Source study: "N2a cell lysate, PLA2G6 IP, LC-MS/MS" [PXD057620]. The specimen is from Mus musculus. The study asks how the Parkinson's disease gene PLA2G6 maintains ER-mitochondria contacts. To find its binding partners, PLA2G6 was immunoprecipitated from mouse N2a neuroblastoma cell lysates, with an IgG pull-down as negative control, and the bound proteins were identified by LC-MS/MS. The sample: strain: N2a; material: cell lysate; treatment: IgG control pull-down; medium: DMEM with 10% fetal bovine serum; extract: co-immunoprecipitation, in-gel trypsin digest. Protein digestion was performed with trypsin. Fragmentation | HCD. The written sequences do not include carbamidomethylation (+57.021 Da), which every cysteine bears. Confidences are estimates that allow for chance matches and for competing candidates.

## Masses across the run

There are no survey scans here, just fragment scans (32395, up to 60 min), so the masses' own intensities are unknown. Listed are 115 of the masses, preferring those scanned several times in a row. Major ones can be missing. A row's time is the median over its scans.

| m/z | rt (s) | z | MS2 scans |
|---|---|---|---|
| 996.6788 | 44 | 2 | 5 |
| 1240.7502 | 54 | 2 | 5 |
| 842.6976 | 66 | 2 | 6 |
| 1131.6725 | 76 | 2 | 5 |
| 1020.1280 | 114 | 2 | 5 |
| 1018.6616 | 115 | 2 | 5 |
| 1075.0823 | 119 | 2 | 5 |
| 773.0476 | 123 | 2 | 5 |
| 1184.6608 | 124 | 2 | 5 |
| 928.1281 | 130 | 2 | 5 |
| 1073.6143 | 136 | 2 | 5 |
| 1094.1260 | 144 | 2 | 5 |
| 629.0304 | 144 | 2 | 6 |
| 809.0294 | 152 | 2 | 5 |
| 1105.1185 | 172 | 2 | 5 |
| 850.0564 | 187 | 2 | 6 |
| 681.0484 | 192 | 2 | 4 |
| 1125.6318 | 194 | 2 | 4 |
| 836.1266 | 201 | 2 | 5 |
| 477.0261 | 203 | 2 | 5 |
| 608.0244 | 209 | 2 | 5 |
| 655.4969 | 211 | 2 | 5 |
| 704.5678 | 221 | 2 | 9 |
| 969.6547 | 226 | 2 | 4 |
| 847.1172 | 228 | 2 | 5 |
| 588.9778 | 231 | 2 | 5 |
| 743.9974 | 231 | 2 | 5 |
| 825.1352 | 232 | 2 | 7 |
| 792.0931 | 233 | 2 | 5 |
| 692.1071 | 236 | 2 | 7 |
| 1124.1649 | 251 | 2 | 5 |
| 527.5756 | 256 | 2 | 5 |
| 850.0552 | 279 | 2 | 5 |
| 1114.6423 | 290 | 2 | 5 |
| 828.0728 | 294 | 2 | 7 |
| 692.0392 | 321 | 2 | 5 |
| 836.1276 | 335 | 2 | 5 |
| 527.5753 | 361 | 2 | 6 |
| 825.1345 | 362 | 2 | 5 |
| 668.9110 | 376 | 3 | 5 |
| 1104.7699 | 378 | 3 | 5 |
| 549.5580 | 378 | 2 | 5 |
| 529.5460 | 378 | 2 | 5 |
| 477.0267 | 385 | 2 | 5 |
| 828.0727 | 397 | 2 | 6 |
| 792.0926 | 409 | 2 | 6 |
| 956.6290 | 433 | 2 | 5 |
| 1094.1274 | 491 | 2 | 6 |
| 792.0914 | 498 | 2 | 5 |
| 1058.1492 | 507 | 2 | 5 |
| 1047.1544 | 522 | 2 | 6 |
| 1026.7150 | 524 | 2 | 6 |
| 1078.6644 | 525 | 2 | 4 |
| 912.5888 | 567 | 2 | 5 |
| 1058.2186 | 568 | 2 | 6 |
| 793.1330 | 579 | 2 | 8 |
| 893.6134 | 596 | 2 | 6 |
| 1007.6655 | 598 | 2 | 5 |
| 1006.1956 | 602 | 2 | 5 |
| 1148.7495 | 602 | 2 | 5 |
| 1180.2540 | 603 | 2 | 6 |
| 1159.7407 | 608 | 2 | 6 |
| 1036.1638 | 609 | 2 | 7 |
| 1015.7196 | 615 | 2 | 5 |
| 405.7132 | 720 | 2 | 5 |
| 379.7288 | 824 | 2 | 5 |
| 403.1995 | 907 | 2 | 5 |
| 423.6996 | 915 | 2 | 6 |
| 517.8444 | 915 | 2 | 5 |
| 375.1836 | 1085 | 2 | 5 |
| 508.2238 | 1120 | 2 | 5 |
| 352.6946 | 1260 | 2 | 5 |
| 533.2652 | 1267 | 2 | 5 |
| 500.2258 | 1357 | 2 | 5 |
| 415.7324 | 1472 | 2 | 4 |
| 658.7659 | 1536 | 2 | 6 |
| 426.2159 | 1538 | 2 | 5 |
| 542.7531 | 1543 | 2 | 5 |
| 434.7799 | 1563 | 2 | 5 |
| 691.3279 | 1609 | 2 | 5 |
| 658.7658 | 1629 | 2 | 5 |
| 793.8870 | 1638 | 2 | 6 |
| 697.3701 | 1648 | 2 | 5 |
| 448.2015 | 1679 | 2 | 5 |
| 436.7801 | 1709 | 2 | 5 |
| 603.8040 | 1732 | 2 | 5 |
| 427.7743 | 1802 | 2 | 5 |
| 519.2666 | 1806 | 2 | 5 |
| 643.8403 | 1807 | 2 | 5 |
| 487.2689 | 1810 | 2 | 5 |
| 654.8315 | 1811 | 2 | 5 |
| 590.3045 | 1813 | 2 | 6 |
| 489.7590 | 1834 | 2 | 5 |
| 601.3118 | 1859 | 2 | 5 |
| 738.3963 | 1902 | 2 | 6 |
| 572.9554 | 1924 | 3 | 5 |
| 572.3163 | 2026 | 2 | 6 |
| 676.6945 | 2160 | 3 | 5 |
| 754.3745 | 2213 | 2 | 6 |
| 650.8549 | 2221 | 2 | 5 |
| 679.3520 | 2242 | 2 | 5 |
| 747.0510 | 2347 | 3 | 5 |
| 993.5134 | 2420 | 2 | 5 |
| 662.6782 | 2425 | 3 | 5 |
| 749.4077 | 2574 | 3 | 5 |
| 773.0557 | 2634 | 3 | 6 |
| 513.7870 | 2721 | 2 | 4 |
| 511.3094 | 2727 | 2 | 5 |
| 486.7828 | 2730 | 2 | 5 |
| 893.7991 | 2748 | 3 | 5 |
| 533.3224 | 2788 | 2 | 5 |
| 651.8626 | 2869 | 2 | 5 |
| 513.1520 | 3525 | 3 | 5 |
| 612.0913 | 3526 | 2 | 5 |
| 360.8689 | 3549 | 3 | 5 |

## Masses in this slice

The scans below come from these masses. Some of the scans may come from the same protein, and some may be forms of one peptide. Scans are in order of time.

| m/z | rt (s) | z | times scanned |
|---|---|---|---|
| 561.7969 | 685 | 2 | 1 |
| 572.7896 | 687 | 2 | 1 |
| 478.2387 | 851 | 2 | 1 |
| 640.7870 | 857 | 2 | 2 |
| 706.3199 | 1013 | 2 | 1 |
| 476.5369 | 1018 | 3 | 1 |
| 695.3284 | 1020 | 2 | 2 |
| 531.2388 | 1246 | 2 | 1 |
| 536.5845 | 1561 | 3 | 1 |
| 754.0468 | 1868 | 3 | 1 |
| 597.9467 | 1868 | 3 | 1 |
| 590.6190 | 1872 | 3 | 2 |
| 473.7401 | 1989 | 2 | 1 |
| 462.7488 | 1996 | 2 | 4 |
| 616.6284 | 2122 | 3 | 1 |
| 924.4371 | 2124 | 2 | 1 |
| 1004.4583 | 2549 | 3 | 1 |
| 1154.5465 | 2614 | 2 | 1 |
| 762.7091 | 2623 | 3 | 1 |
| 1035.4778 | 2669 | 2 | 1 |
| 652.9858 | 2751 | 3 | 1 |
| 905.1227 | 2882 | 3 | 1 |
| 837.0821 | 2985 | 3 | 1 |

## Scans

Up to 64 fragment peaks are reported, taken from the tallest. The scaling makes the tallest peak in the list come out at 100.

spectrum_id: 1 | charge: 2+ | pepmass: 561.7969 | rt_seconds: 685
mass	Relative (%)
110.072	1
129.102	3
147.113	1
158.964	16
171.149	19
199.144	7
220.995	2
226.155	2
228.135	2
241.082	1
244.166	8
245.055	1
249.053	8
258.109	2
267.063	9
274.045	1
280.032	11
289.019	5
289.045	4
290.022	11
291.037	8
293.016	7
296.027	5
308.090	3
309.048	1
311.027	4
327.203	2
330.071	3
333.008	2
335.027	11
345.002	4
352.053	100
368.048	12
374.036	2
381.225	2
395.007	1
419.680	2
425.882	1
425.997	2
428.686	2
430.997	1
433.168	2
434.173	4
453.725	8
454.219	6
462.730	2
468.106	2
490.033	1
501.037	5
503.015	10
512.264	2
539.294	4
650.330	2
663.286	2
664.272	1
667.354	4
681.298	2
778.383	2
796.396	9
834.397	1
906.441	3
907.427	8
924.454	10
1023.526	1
Peak identities: 110.072 (immonium H); 129.102 (y1-H2O); 147.113 (y1); 171.149 (a2); 199.144 (b2); 226.155 (y2-H2O); 244.166 (y2); 327.203 (b3); 381.225 (y3); 453.725 (y8-H2O++); 454.219 (y8-NH3++); 462.730 (y8++); 512.264 (y9++); 539.294 (y5); 650.330 (y6-NH3); 667.354 (y6); 778.383 (y7-H2O); 796.396 (y7); 906.441 (y8-H2O); 907.427 (y8-NH3); 924.454 (y8); 1023.526 (y9)
Rank 1: VVQEQGTHPK - 0.99
Protein: Myosin-9 (Myh9, Q8VDD5)

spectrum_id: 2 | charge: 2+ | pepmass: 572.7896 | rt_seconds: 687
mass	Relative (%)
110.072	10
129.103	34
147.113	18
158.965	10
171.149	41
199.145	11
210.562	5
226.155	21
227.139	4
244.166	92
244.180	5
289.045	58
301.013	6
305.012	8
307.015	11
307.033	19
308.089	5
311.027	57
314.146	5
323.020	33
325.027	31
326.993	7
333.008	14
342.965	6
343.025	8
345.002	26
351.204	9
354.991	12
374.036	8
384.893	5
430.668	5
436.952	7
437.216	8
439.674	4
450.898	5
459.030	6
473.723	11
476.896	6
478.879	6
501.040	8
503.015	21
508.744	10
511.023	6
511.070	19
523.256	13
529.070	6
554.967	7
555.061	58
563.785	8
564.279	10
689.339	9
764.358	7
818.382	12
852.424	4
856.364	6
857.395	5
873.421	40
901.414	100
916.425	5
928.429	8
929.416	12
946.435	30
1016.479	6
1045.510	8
Compared with scan 1, the neutral mass is about 21.99 Da heavier. Shared peaks include scan 1's b2, y1 and y2. Shifted by that mass, divided by the ion's charge: scan 1's y7 to 818.382, y8 to 946.435, y8++ to 473.723, y9 to 1045.510, y9++ to 523.256.
Peak identities: 110.072 (immonium H); 129.103 (y1-H2O); 147.113 (y1); 171.149 (a2); 199.145 (b2); 226.155 (y2-H2O); 227.139 (y2-NH3); 244.166 (y2); 473.723 (y8++); 523.256 (y9++); 563.785 (prec-H2O++); 564.279 (prec-NH3++); 764.358 (b7); 818.382 (y7); 873.421 (a8); 901.414 (b8); 928.429 (y8-H2O); 929.416 (y8-NH3); 946.435 (y8); 1045.510 (y9)
Rank 1: VVQEQGTHPK, carrying a sodium ion in place of a proton (+21.982 Da) at an undetermined site - 0.90
Protein: Myosin-9 (Myh9, Q8VDD5)

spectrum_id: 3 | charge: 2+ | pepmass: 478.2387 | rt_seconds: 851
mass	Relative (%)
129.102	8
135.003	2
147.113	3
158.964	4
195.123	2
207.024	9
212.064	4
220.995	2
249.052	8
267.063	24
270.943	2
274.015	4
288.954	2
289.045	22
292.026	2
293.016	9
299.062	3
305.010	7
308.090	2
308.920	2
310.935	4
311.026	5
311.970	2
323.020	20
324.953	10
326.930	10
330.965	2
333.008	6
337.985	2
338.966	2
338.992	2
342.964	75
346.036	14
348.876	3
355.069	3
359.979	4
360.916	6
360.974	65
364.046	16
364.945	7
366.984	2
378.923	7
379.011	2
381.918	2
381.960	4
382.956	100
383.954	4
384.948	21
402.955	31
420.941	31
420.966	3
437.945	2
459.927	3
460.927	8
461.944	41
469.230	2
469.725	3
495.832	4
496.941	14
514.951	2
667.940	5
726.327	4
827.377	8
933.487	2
Peak identities: 129.102 (y1-H2O); 147.113 (y1); 469.230 (prec-H2O++); 469.725 (prec-NH3++); 726.327 (y6); 827.377 (y7)
Rank 1: KTLEDEAK + a sodium ion in place of a proton (+21.982 Da) (site open) - 0.30
Protein: Myosin-9 (Myh9, Q8VDD5), if the peptide is right

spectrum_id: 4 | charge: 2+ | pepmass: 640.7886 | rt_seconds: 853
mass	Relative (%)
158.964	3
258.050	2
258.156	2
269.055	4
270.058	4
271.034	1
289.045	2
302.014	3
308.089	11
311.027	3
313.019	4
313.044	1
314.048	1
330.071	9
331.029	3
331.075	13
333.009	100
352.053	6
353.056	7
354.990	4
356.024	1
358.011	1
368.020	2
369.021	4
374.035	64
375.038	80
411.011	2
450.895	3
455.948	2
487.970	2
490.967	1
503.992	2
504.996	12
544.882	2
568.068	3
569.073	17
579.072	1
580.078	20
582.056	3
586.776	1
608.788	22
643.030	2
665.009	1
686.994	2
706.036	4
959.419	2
Peak identities: none made
Rank 1: none found

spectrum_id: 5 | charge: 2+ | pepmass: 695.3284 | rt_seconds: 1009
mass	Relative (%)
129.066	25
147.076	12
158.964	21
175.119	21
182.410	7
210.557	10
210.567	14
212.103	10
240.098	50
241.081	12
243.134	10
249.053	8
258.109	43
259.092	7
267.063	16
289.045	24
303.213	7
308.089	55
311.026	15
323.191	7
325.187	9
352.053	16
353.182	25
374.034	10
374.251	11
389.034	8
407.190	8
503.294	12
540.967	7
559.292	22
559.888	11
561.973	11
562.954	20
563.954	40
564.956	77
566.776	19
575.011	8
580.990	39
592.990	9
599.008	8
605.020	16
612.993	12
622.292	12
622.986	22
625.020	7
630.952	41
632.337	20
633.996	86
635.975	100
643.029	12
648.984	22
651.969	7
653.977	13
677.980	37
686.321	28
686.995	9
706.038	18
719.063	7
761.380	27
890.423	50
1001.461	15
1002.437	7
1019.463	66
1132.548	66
Peak identities: 175.119 (y1); 240.098 (b2-H2O); 241.081 (b2-NH3); 258.109 (b2); 303.213 (y2); 353.182 (b3-H2O); 374.251 (y3); 503.294 (y4); 566.776 (y9++); 622.292 (y10-NH3++); 632.337 (y5); 686.321 (prec-H2O++); 761.380 (y6); 890.423 (y7); 1001.461 (y8-H2O); 1002.437 (y8-NH3); 1019.463 (y8); 1132.548 (y9)
Rank 1: EQLEEEEEAKR - 0.99
Protein: Myosin-9 (Myh9, Q8VDD5)

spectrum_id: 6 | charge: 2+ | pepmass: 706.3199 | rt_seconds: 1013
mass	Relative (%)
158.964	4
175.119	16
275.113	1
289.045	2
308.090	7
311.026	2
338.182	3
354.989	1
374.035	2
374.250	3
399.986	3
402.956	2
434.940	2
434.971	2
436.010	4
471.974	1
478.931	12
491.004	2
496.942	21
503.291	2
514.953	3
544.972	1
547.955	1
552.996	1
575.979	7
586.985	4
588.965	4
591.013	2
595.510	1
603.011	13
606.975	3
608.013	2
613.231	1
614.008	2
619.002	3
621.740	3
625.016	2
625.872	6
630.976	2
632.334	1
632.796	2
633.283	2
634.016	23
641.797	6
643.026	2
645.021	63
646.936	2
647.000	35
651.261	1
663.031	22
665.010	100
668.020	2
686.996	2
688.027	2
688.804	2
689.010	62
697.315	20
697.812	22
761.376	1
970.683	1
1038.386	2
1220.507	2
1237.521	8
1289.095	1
Peak identities: none made
Rank 1: not identified

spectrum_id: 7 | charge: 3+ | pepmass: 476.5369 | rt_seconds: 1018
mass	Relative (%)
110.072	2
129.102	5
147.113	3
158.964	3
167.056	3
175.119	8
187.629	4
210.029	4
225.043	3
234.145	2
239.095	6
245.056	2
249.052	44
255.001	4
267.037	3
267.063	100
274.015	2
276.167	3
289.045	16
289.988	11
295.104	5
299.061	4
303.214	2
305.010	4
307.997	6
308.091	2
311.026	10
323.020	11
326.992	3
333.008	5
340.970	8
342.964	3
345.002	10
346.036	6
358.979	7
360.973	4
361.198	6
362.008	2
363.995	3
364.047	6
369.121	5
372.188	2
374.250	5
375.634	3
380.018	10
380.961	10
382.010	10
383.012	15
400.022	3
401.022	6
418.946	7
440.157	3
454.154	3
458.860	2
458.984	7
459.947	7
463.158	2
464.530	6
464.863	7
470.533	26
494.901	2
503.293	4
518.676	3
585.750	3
Peak identities: 175.119 (y1); 187.629 (y3++); 303.214 (y2); 372.188 (y6-H2O++); 374.250 (y3); 470.533 (prec-H2O+++); 503.293 (y4); 585.750 (y9++)
Rank 1: EQLEEEEEAKR with a calcium ion in place of two protons (+37.947 Da) (unlocalised) - 0.25
Protein: Myosin-9 (Myh9, Q8VDD5), if the peptide is right

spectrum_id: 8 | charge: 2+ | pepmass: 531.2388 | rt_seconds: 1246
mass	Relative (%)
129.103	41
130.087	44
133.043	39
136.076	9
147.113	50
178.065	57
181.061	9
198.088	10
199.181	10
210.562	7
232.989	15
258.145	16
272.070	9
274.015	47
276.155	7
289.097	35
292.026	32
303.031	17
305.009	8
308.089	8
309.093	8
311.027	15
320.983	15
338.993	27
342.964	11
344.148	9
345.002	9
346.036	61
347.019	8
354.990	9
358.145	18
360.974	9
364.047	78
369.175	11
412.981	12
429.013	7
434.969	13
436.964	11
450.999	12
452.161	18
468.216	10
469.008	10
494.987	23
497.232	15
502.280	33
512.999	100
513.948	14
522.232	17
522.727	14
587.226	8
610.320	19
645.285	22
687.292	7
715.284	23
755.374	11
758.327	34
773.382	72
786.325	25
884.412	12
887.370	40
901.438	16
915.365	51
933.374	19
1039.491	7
Peak identities: none made
Rank 1: unknown

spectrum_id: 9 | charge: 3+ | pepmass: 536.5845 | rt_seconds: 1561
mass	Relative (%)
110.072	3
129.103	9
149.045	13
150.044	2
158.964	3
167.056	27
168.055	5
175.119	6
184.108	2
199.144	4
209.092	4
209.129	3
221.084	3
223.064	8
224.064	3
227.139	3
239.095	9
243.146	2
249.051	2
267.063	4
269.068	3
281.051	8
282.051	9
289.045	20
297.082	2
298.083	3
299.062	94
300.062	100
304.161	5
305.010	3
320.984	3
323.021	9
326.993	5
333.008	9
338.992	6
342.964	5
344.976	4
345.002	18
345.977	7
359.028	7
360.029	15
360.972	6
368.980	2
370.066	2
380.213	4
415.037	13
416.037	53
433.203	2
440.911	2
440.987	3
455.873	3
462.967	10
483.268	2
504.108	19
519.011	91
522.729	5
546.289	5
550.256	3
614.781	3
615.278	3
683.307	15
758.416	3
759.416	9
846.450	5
Peak identities: 110.072 (immonium H); 175.119 (y1); 243.146 (b2); 304.161 (y2); 433.203 (y3); 455.873 (y11+++); 522.729 (b9-H2O++); 546.289 (y4); 550.256 (y9++); 614.781 (y10++); 615.278 (y10++ isotope)
Rank 1: NKHEAMITDLEER plus a sodium ion in place of a proton (+21.982 Da), site not determined - 0.40
Protein: Myosin-9 (Myh9, Q8VDD5), if the peptide is right

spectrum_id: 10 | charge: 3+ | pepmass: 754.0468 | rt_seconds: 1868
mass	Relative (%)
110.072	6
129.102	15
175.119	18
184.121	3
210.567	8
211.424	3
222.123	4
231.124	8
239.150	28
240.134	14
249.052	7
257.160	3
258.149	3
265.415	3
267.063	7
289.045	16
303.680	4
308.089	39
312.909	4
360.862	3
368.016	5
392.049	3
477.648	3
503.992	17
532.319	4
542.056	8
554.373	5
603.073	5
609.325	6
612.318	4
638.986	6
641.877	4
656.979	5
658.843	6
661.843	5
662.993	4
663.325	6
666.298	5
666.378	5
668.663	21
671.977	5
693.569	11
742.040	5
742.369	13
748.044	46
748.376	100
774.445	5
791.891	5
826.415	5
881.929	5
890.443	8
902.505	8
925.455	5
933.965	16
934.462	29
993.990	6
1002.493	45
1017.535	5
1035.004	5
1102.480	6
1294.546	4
Peak identities: 110.072 (immonium H); 175.119 (y1); 239.150 (b2-H2O); 240.134 (b2-NH3); 257.160 (b2); 258.149 (y4-NH3++); 532.319 (y4); 663.325 (b6-NH3); 668.663 (y17+++); 748.044 (prec-H2O+++); 748.376 (prec-NH3+++); 774.445 (y6); 826.415 (y14++); 881.929 (y15-NH3++); 890.443 (y15++); 902.505 (y7); 925.455 (y16-NH3++); 933.965 (y16++); 934.462 (y16++ isotope); 993.990 (y17-NH3++); 1002.493 (y17++); 1017.535 (y8); 1035.004 (b18-NH3++)
Rank 1: QKHSQAVEELADQLEQTKR with a sodium ion in place of a proton (+21.982 Da); the site is not settled - 0.90
Protein: Myosin-9 (Myh9, Q8VDD5)

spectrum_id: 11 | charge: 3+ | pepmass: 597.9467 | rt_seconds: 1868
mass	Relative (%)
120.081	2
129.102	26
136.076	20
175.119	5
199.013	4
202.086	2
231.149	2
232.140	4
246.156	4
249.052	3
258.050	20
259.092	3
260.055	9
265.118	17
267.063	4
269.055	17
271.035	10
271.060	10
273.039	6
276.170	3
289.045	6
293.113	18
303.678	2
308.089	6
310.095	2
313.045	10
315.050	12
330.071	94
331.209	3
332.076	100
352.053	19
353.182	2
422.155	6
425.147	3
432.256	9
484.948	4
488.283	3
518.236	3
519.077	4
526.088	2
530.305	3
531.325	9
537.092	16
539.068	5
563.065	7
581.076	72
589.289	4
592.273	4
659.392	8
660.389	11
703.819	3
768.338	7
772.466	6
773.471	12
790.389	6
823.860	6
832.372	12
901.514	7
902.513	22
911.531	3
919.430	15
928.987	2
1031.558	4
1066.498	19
Peak identities: 120.081 (b2-H2O++); 175.119 (y1); 246.156 (y2); 488.283 (y4); 518.236 (y8++); 592.273 (prec-NH3+++); 703.819 (y11++); 768.338 (y12++); 823.860 (y13-NH3++); 832.372 (y13++)
Rank 1: KQELEEICHDLEAR plus a sodium ion in place of a proton (+21.982 Da), site not determined - 0.40
Protein: Myosin-9 (Myh9, Q8VDD5), if the peptide is right

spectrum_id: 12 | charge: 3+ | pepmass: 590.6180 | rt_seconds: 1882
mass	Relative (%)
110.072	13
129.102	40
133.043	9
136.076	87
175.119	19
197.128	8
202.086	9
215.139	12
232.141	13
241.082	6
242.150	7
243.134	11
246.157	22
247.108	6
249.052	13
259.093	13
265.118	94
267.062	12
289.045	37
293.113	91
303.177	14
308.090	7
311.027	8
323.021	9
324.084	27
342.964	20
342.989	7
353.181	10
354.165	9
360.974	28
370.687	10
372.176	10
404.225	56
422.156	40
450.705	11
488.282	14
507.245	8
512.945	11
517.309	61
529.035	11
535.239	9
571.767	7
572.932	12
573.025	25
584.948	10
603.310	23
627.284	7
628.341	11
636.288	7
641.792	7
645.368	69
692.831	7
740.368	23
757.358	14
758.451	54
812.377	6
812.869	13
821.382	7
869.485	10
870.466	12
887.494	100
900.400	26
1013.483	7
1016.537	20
Peak identities: 110.072 (immonium H); 133.043 (immonium C(cam)); 175.119 (y1); 246.157 (y2); 354.165 (int ELE-H2O); 370.687 (y6++); 372.176 (int ELE); 450.705 (y7++); 488.282 (y4); 507.245 (y8++); 571.767 (y9++); 584.948 (prec-NH3+++); 603.310 (y5); 627.284 (y10-H2O++); 636.288 (y10++); 641.792 (b10++); 692.831 (y11++); 740.368 (y6); 812.377 (y13-H2O++); 812.869 (y13-NH3++); 821.382 (y13++); 870.466 (b7); 900.400 (y7); 1013.483 (y8)
Rank 1: KQELEEICHDLEAR - 0.99
Protein: Myosin-9 (Myh9, Q8VDD5)
Probably co-isolated: YEELQITAGR, charge 2, m/z 590.30; its peaks: 232.141 (y2); 293.113 (b2); 303.177 (y3); 404.225 (y4); 422.156 (b3); 517.309 (y5); 535.239 (b4); 645.368 (y6); 758.451 (y7); 887.494 (y8); 1016.537 (y9)

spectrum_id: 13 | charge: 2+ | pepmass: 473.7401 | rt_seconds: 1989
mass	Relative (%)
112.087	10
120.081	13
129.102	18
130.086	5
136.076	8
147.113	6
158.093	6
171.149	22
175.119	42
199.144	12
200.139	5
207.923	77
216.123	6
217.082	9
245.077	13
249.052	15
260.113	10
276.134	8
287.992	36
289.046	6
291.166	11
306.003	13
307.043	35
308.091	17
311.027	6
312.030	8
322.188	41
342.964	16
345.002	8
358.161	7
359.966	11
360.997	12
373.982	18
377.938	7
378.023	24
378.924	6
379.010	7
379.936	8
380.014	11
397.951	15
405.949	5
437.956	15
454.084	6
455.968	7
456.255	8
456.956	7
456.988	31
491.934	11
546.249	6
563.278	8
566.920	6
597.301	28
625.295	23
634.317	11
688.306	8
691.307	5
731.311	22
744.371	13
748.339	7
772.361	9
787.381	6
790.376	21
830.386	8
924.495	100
Peak identities: 112.087 (immonium R-NH3); 120.081 (immonium F); 158.093 (y1-NH3); 171.149 (a2); 175.119 (y1); 199.144 (b2); 322.188 (y2); 597.301 (a5); 625.295 (b5); 731.311 (y5-NH3); 744.371 (a6); 748.339 (y5); 772.361 (b6); 830.386 (y6-NH3)
Rank 1: VVFQEFR with a sodium ion in place of a proton (+21.982 Da) (unlocalised) - 0.85
Protein: Myosin-9 (Myh9, Q8VDD5)

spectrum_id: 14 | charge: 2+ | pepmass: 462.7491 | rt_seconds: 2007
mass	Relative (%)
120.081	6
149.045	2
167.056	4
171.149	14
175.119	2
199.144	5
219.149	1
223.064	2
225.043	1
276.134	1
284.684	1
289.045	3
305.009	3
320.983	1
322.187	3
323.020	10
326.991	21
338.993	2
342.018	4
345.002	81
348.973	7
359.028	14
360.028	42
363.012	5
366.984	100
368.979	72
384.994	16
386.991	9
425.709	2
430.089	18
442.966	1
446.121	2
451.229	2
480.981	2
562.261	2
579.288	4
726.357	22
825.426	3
Against scan 13, the neutral mass is about 21.98 Da lighter. Recurring here: that scan's b2, y1 and y2. Moved by the same mass: that scan's y5 to 726.357.
Peak identities: 120.081 (immonium F); 171.149 (a2); 175.119 (y1); 199.144 (b2); 322.187 (y2); 451.229 (y3); 562.261 (y4-NH3); 579.288 (y4); 726.357 (y5); 825.426 (y6)
Rank 1: VVFQEFR - 0.90
Protein: Myosin-9 (Myh9, Q8VDD5)

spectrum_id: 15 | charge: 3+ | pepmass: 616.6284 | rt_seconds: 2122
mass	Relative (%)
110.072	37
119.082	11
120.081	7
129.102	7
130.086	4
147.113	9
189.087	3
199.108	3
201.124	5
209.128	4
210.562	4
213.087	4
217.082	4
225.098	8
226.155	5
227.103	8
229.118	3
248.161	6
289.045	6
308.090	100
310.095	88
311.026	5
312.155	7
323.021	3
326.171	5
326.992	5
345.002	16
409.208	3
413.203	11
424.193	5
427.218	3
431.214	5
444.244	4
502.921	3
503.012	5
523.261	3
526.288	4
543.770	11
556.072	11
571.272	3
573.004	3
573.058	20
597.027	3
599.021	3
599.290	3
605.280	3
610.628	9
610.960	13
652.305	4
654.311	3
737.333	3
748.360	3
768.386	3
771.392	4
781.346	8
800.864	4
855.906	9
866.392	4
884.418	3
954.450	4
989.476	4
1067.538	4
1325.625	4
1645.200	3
Peak identities: 110.072 (immonium H); 129.102 (y1-H2O); 130.086 (y1-NH3); 147.113 (y1); 225.098 (b2); 248.161 (y2); 312.155 (y5-NH3++); 424.193 (b4); 523.261 (b5); 610.628 (prec-H2O+++); 610.960 (prec-NH3+++); 652.305 (b6); 654.311 (y11-H2O++); 748.360 (y13++); 768.386 (y6); 781.346 (b7); 800.864 (b14++); 855.906 (y15++); 866.392 (y7-NH3); 954.450 (y8); 1067.538 (y9); 1325.625 (y11)
Rank 1: HSQAVEELADQLEQTK + a sodium ion in place of a proton (+21.982 Da) (site open) - 0.90
Protein: Myosin-9 (Myh9, Q8VDD5)

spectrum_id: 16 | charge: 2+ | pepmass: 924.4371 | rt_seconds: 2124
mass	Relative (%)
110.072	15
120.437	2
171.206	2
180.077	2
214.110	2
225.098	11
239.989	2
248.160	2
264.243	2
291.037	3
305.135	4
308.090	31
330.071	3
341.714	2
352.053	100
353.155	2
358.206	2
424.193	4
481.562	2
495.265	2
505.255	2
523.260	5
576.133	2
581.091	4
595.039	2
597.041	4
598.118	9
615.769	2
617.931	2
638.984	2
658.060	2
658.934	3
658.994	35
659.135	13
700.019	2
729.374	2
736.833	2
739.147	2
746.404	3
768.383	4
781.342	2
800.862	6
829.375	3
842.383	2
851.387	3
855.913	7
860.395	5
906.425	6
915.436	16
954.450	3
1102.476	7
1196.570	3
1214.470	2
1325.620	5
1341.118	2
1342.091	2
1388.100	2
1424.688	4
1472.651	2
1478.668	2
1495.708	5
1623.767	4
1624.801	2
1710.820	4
Same neutral mass as scan 15, at another charge and at about the same time. A modification may sit on another residue here, which would move the fragments between the two sites. Recurring here: that scan's b4, b5, b7, b14++, y2, y8, y11 and y15++.
Peak identities: 110.072 (immonium H); 225.098 (b2); 248.160 (y2); 353.155 (b3); 358.206 (y3-H2O); 424.193 (b4); 495.265 (a5); 505.255 (y4); 523.260 (b5); 615.769 (b11++); 729.374 (y6-NH3); 736.833 (b13++); 746.404 (y6); 781.342 (b7); 800.862 (b14++); 842.383 (b15-H2O++); 851.387 (b15++); 855.913 (y15++); 915.436 (prec-H2O++); 954.450 (y8); 1102.476 (b10); 1196.570 (y10); 1325.620 (y11); 1424.688 (y12); 1472.651 (b13); 1495.708 (y13); 1623.767 (y14); 1710.820 (y15)
Rank 1: HSQAVEELADQLEQTK plus a sodium ion in place of a proton (+21.982 Da), site not determined - 0.90
Protein: Myosin-9 (Myh9, Q8VDD5)

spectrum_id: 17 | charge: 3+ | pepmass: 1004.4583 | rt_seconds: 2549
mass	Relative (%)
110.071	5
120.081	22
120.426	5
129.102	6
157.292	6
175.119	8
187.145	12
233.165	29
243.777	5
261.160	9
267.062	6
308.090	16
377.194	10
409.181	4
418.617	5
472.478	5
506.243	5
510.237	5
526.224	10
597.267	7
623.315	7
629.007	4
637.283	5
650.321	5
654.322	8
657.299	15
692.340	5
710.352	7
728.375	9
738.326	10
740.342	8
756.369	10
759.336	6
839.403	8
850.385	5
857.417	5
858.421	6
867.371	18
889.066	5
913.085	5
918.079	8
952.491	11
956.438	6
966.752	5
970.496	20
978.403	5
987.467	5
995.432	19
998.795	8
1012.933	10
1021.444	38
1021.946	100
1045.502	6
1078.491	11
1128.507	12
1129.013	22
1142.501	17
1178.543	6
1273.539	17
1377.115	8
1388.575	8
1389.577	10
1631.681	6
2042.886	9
Peak identities: 110.071 (immonium H); 120.081 (immonium F); 175.119 (y1); 233.165 (a2); 261.160 (b2); 377.194 (y3); 409.181 (int N[Deamidated]GHV); 506.243 (y4); 526.224 (int PGQQD); 637.283 (y5); 654.322 (int PGQQDK); 657.299 (b6); 728.375 (a7); 738.326 (y6); 756.369 (b7); 839.403 (b8-H2O); 857.417 (b8); 858.421 (b8 isotope); 867.371 (y7); 952.491 (b9-H2O); 970.496 (b9); 978.403 (y8-NH3); 995.432 (y8); 998.795 (prec-NH3+++); 1012.933 (y17-NH3++); 1021.444 (y17++); 1128.507 (y19++); 1129.013 (b20-NH3++); 1142.501 (y9); 1273.539 (y10); 1388.575 (y11); 1389.577 (y11 isotope); 1631.681 (y13)
Rank 1: FLSN[Deamidated]GHVTIPGQQDKDMFQETMEAMR - 0.99
Protein: Myosin-9 (Myh9, Q8VDD5)

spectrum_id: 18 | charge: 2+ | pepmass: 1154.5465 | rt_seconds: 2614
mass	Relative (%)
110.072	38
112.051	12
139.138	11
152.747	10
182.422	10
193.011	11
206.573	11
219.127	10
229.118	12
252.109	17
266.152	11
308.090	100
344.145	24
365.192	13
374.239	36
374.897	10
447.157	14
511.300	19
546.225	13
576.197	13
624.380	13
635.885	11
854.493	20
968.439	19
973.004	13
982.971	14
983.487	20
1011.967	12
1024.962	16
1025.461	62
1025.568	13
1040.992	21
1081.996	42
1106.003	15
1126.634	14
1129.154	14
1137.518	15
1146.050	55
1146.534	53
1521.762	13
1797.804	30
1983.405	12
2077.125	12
Peak identities: 110.072 (immonium H); 229.118 (b2); 344.145 (b3); 365.192 (int LHN); 374.239 (y3); 447.157 (int EDMA); 511.300 (y4); 546.225 (b5); 624.380 (y5); 982.971 (y17++); 1024.962 (b18++); 1146.050 (prec-NH3++); 1797.804 (b16)
Rank 1: VEDMAELTCLNEASVLHNLK, carrying a sodium ion in place of a proton (+21.982 Da) at an undetermined site - 0.40
Protein: Myosin-9 (Myh9, Q8VDD5) (or a close relative), if the peptide is right

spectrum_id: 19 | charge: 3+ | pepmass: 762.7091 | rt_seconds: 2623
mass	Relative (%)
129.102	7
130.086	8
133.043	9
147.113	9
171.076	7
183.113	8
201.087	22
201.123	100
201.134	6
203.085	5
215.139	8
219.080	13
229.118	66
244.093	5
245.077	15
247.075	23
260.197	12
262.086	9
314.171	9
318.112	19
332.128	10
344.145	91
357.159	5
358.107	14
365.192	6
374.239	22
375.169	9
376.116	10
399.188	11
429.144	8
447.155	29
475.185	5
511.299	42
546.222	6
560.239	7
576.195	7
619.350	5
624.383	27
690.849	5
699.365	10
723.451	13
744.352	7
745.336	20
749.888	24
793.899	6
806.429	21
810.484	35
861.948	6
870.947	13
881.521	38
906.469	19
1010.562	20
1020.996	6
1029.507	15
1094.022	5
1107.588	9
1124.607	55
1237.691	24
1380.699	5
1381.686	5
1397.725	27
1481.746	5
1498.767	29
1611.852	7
Peak identities: 129.102 (y1-H2O); 130.086 (y1-NH3); 133.043 (immonium C(cam)); 147.113 (y1); 201.087 (int AE); 201.123 (a2); 203.085 (int MA); 215.139 (int LT); 219.080 (int DM-CO); 229.118 (b2); 244.093 (int NE); 245.077 (int ED); 247.075 (int DM); 260.197 (y2); 262.086 (int TC); 314.171 (int AEL); 318.112 (int DMA); 332.128 (int MAE); 344.145 (b3); 357.159 (int LTC-H2O); 358.107 (int EDM-H2O); 365.192 (int LHN); 374.239 (y3); 375.169 (int LTC); 376.116 (int EDM); 447.155 (int EDMA); 475.185 (b4); 511.299 (y4); 546.222 (b5); 619.350 (y11++); 624.383 (y5); 690.849 (y12-NH3++); 699.365 (y12++); 723.451 (y6); 749.888 (y13++); 806.429 (y14++); 810.484 (y7); 861.948 (y15-H2O++); 870.947 (y15++); 881.521 (y8); 906.469 (y16++); 1010.562 (y9); 1020.996 (y18-NH3++); 1029.507 (y18++); 1094.022 (y19++); 1107.588 (y10-NH3); 1124.607 (y10); 1237.691 (y11); 1380.699 (y12-NH3); 1397.725 (y12); 1481.746 (y13-NH3); 1498.767 (y13); 1611.852 (y14)
Rank 1: VEDMAELTCLNEASVLHNLK - 0.99
Protein: Myosin-9 (Myh9, Q8VDD5) (or a close relative)

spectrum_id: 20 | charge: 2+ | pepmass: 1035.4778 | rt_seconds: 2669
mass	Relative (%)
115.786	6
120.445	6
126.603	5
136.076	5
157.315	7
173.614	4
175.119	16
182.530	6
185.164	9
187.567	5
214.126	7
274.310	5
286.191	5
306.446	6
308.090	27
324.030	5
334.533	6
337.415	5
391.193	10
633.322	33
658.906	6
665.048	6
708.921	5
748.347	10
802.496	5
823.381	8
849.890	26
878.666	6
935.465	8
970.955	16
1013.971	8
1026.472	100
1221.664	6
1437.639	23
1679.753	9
Peak identities: none made
Rank 1: no reliable match

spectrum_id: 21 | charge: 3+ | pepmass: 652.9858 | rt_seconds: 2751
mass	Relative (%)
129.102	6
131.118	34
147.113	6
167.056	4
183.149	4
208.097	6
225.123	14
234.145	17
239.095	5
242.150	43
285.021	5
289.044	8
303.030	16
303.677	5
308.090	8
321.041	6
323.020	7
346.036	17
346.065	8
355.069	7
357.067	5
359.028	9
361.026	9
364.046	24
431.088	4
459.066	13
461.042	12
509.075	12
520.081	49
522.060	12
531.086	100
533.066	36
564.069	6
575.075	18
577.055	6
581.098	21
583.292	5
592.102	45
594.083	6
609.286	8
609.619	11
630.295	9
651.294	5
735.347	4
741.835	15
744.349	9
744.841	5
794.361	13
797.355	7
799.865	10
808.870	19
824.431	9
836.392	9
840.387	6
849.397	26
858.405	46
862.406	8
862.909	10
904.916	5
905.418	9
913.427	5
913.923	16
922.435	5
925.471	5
Peak identities: 129.102 (y1-H2O); 147.113 (y1); 225.123 (b2-NH3); 234.145 (y2); 242.150 (b2); 651.294 (y6); 735.347 (y14-H2O++); 744.349 (y14++); 799.865 (y15-H2O++); 808.870 (y15++); 849.397 (y16-H2O++); 858.405 (y16++); 913.427 (y17-H2O++); 913.923 (y17-NH3++)
Rank 1: LQVELDSVTGLLSQSDSK plus a calcium ion in place of two protons (+37.947 Da), site not determined - 0.40
Protein: Myosin-9 (Myh9, Q8VDD5), if the peptide is right

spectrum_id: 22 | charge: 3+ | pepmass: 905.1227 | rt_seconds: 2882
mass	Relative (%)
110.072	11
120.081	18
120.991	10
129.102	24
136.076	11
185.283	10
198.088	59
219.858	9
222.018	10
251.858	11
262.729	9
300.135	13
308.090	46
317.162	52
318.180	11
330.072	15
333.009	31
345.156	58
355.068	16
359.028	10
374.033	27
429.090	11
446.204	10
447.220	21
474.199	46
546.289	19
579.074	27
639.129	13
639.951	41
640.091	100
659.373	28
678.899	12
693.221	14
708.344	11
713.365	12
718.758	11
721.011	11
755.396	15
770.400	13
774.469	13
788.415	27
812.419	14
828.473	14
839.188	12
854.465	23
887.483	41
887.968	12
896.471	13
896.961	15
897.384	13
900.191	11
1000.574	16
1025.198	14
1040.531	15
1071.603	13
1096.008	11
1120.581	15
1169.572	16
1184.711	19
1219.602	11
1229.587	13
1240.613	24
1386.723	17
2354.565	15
Peak identities: 120.081 (immonium F); 129.102 (y1-H2O); 198.088 (b2); 317.162 (a3); 318.180 (y3); 345.156 (b3); 446.204 (a4); 447.220 (y4); 474.199 (b4); 546.289 (y5); 659.373 (y6); 770.400 (y7-H2O); 788.415 (y7); 887.483 (y8); 1000.574 (y9); 1071.603 (y10); 1120.581 (y21++); 1386.723 (y13)
Rank 1: [Delta:H(2)C(2)]-NGFEPASLKEEVGEEAIVELVENGK - 0.90
Protein: Myosin-9 (Myh9, Q8VDD5)

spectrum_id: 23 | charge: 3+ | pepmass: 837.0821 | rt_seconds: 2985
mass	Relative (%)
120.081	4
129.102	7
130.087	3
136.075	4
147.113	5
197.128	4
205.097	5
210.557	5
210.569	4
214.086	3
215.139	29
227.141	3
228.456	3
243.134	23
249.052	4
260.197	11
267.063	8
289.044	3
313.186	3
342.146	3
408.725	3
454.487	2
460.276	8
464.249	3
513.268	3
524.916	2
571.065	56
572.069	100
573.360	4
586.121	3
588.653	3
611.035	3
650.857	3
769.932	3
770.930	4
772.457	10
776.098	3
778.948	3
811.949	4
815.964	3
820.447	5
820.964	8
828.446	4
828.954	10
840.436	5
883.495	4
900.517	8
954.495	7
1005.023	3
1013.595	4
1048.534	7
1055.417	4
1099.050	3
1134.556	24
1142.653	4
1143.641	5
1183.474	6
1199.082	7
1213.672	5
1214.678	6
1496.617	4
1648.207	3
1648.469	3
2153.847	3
Peak identities: 129.102 (y1-H2O); 130.087 (y1-NH3); 147.113 (y1); 215.139 (a2); 243.134 (b2); 260.197 (y2); 313.186 (int QIA); 460.276 (y4); 573.360 (y5); 772.457 (y7); 828.954 (y15++); 883.495 (y8-NH3); 900.517 (y8); 1013.595 (y9); 1055.417 (b10); 1142.653 (y10); 1183.474 (b11); 1213.672 (y11); 1214.678 (y11 isotope); 1496.617 (b14)
Rank 1: LEGDSTDLSDQIAELQAQIAELK with a sodium ion in place of a proton (+21.982 Da); the site is not settled - 0.90
Protein: Myosin-9 (Myh9, Q8VDD5)

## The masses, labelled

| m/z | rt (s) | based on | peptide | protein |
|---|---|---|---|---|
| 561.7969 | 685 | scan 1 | VVQEQGTHPK | Myh9 |
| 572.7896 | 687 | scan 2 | VVQEQGTHPK plus a sodium ion in place of a proton (+21.982 Da), site not determined | Myh9 |
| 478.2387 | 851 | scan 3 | KTLEDEAK plus a sodium ion in place of a proton (+21.982 Da), site not determined (only a guess) | Myh9, if the peptide is right |
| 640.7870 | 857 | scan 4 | unassigned | - |
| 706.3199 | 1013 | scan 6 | unassigned | - |
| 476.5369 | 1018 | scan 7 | EQLEEEEEAKR plus a calcium ion in place of two protons (+37.947 Da), site not determined (only a guess) | Myh9, if the peptide is right |
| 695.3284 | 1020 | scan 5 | EQLEEEEEAKR | Myh9 |
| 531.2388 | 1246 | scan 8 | unassigned | - |
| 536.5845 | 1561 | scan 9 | NKHEAMITDLEER, carrying a sodium ion in place of a proton (+21.982 Da) at an undetermined site (only a guess) | Myh9, if the peptide is right |
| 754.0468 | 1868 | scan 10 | QKHSQAVEELADQLEQTKR plus a sodium ion in place of a proton (+21.982 Da), site not determined | Myh9 |
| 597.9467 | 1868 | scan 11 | KQELEEICHDLEAR and a sodium ion in place of a proton (+21.982 Da), position not fixed by the fragments (only a guess) | Myh9, if the peptide is right |
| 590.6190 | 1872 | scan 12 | KQELEEICHDLEAR | Myh9 |
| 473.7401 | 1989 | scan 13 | VVFQEFR with a sodium ion in place of a proton (+21.982 Da) (unlocalised) | Myh9 |
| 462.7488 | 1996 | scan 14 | VVFQEFR | Myh9 |
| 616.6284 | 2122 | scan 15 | HSQAVEELADQLEQTK, carrying a sodium ion in place of a proton (+21.982 Da) at an undetermined site | Myh9 |
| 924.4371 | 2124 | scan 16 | HSQAVEELADQLEQTK and a sodium ion in place of a proton (+21.982 Da), position not fixed by the fragments | Myh9 |
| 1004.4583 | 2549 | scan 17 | FLSN[Deamidated]GHVTIPGQQDKDMFQETMEAMR | Myh9 |
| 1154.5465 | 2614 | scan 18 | VEDMAELTCLNEASVLHNLK and a sodium ion in place of a proton (+21.982 Da), position not fixed by the fragments (only a guess) | Myh9 (or a close relative), if the peptide is right |
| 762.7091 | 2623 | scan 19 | VEDMAELTCLNEASVLHNLK | Myh9 (or a close relative) |
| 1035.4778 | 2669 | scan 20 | unassigned | - |
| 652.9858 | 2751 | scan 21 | LQVELDSVTGLLSQSDSK plus a calcium ion in place of two protons (+37.947 Da), site not determined (only a guess) | Myh9, if the peptide is right |
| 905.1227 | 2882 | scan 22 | [Delta:H(2)C(2)]-NGFEPASLKEEVGEEAIVELVENGK | Myh9 |
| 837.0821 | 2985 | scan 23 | LEGDSTDLSDQIAELQAQIAELK plus a sodium ion in place of a proton (+21.982 Da), site not determined | Myh9 |

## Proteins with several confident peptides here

- Scans 1, 2, 5, 10, 12, 13, 14, 15, 16, 17, 19, 22 and 23: 10 peptides of Myosin-9 (Myh9, Q8VDD5). These scans cover residues 39-63, 83-102, 302-327, 546-555, 712-718, 910-923, 1053-1075, 1192-1210 and 1343-1353 of its 1960 residues. 1 of the peptides could also come from a close relative. Scans 3, 7, 9, 11, 18 and 21 may belong here too.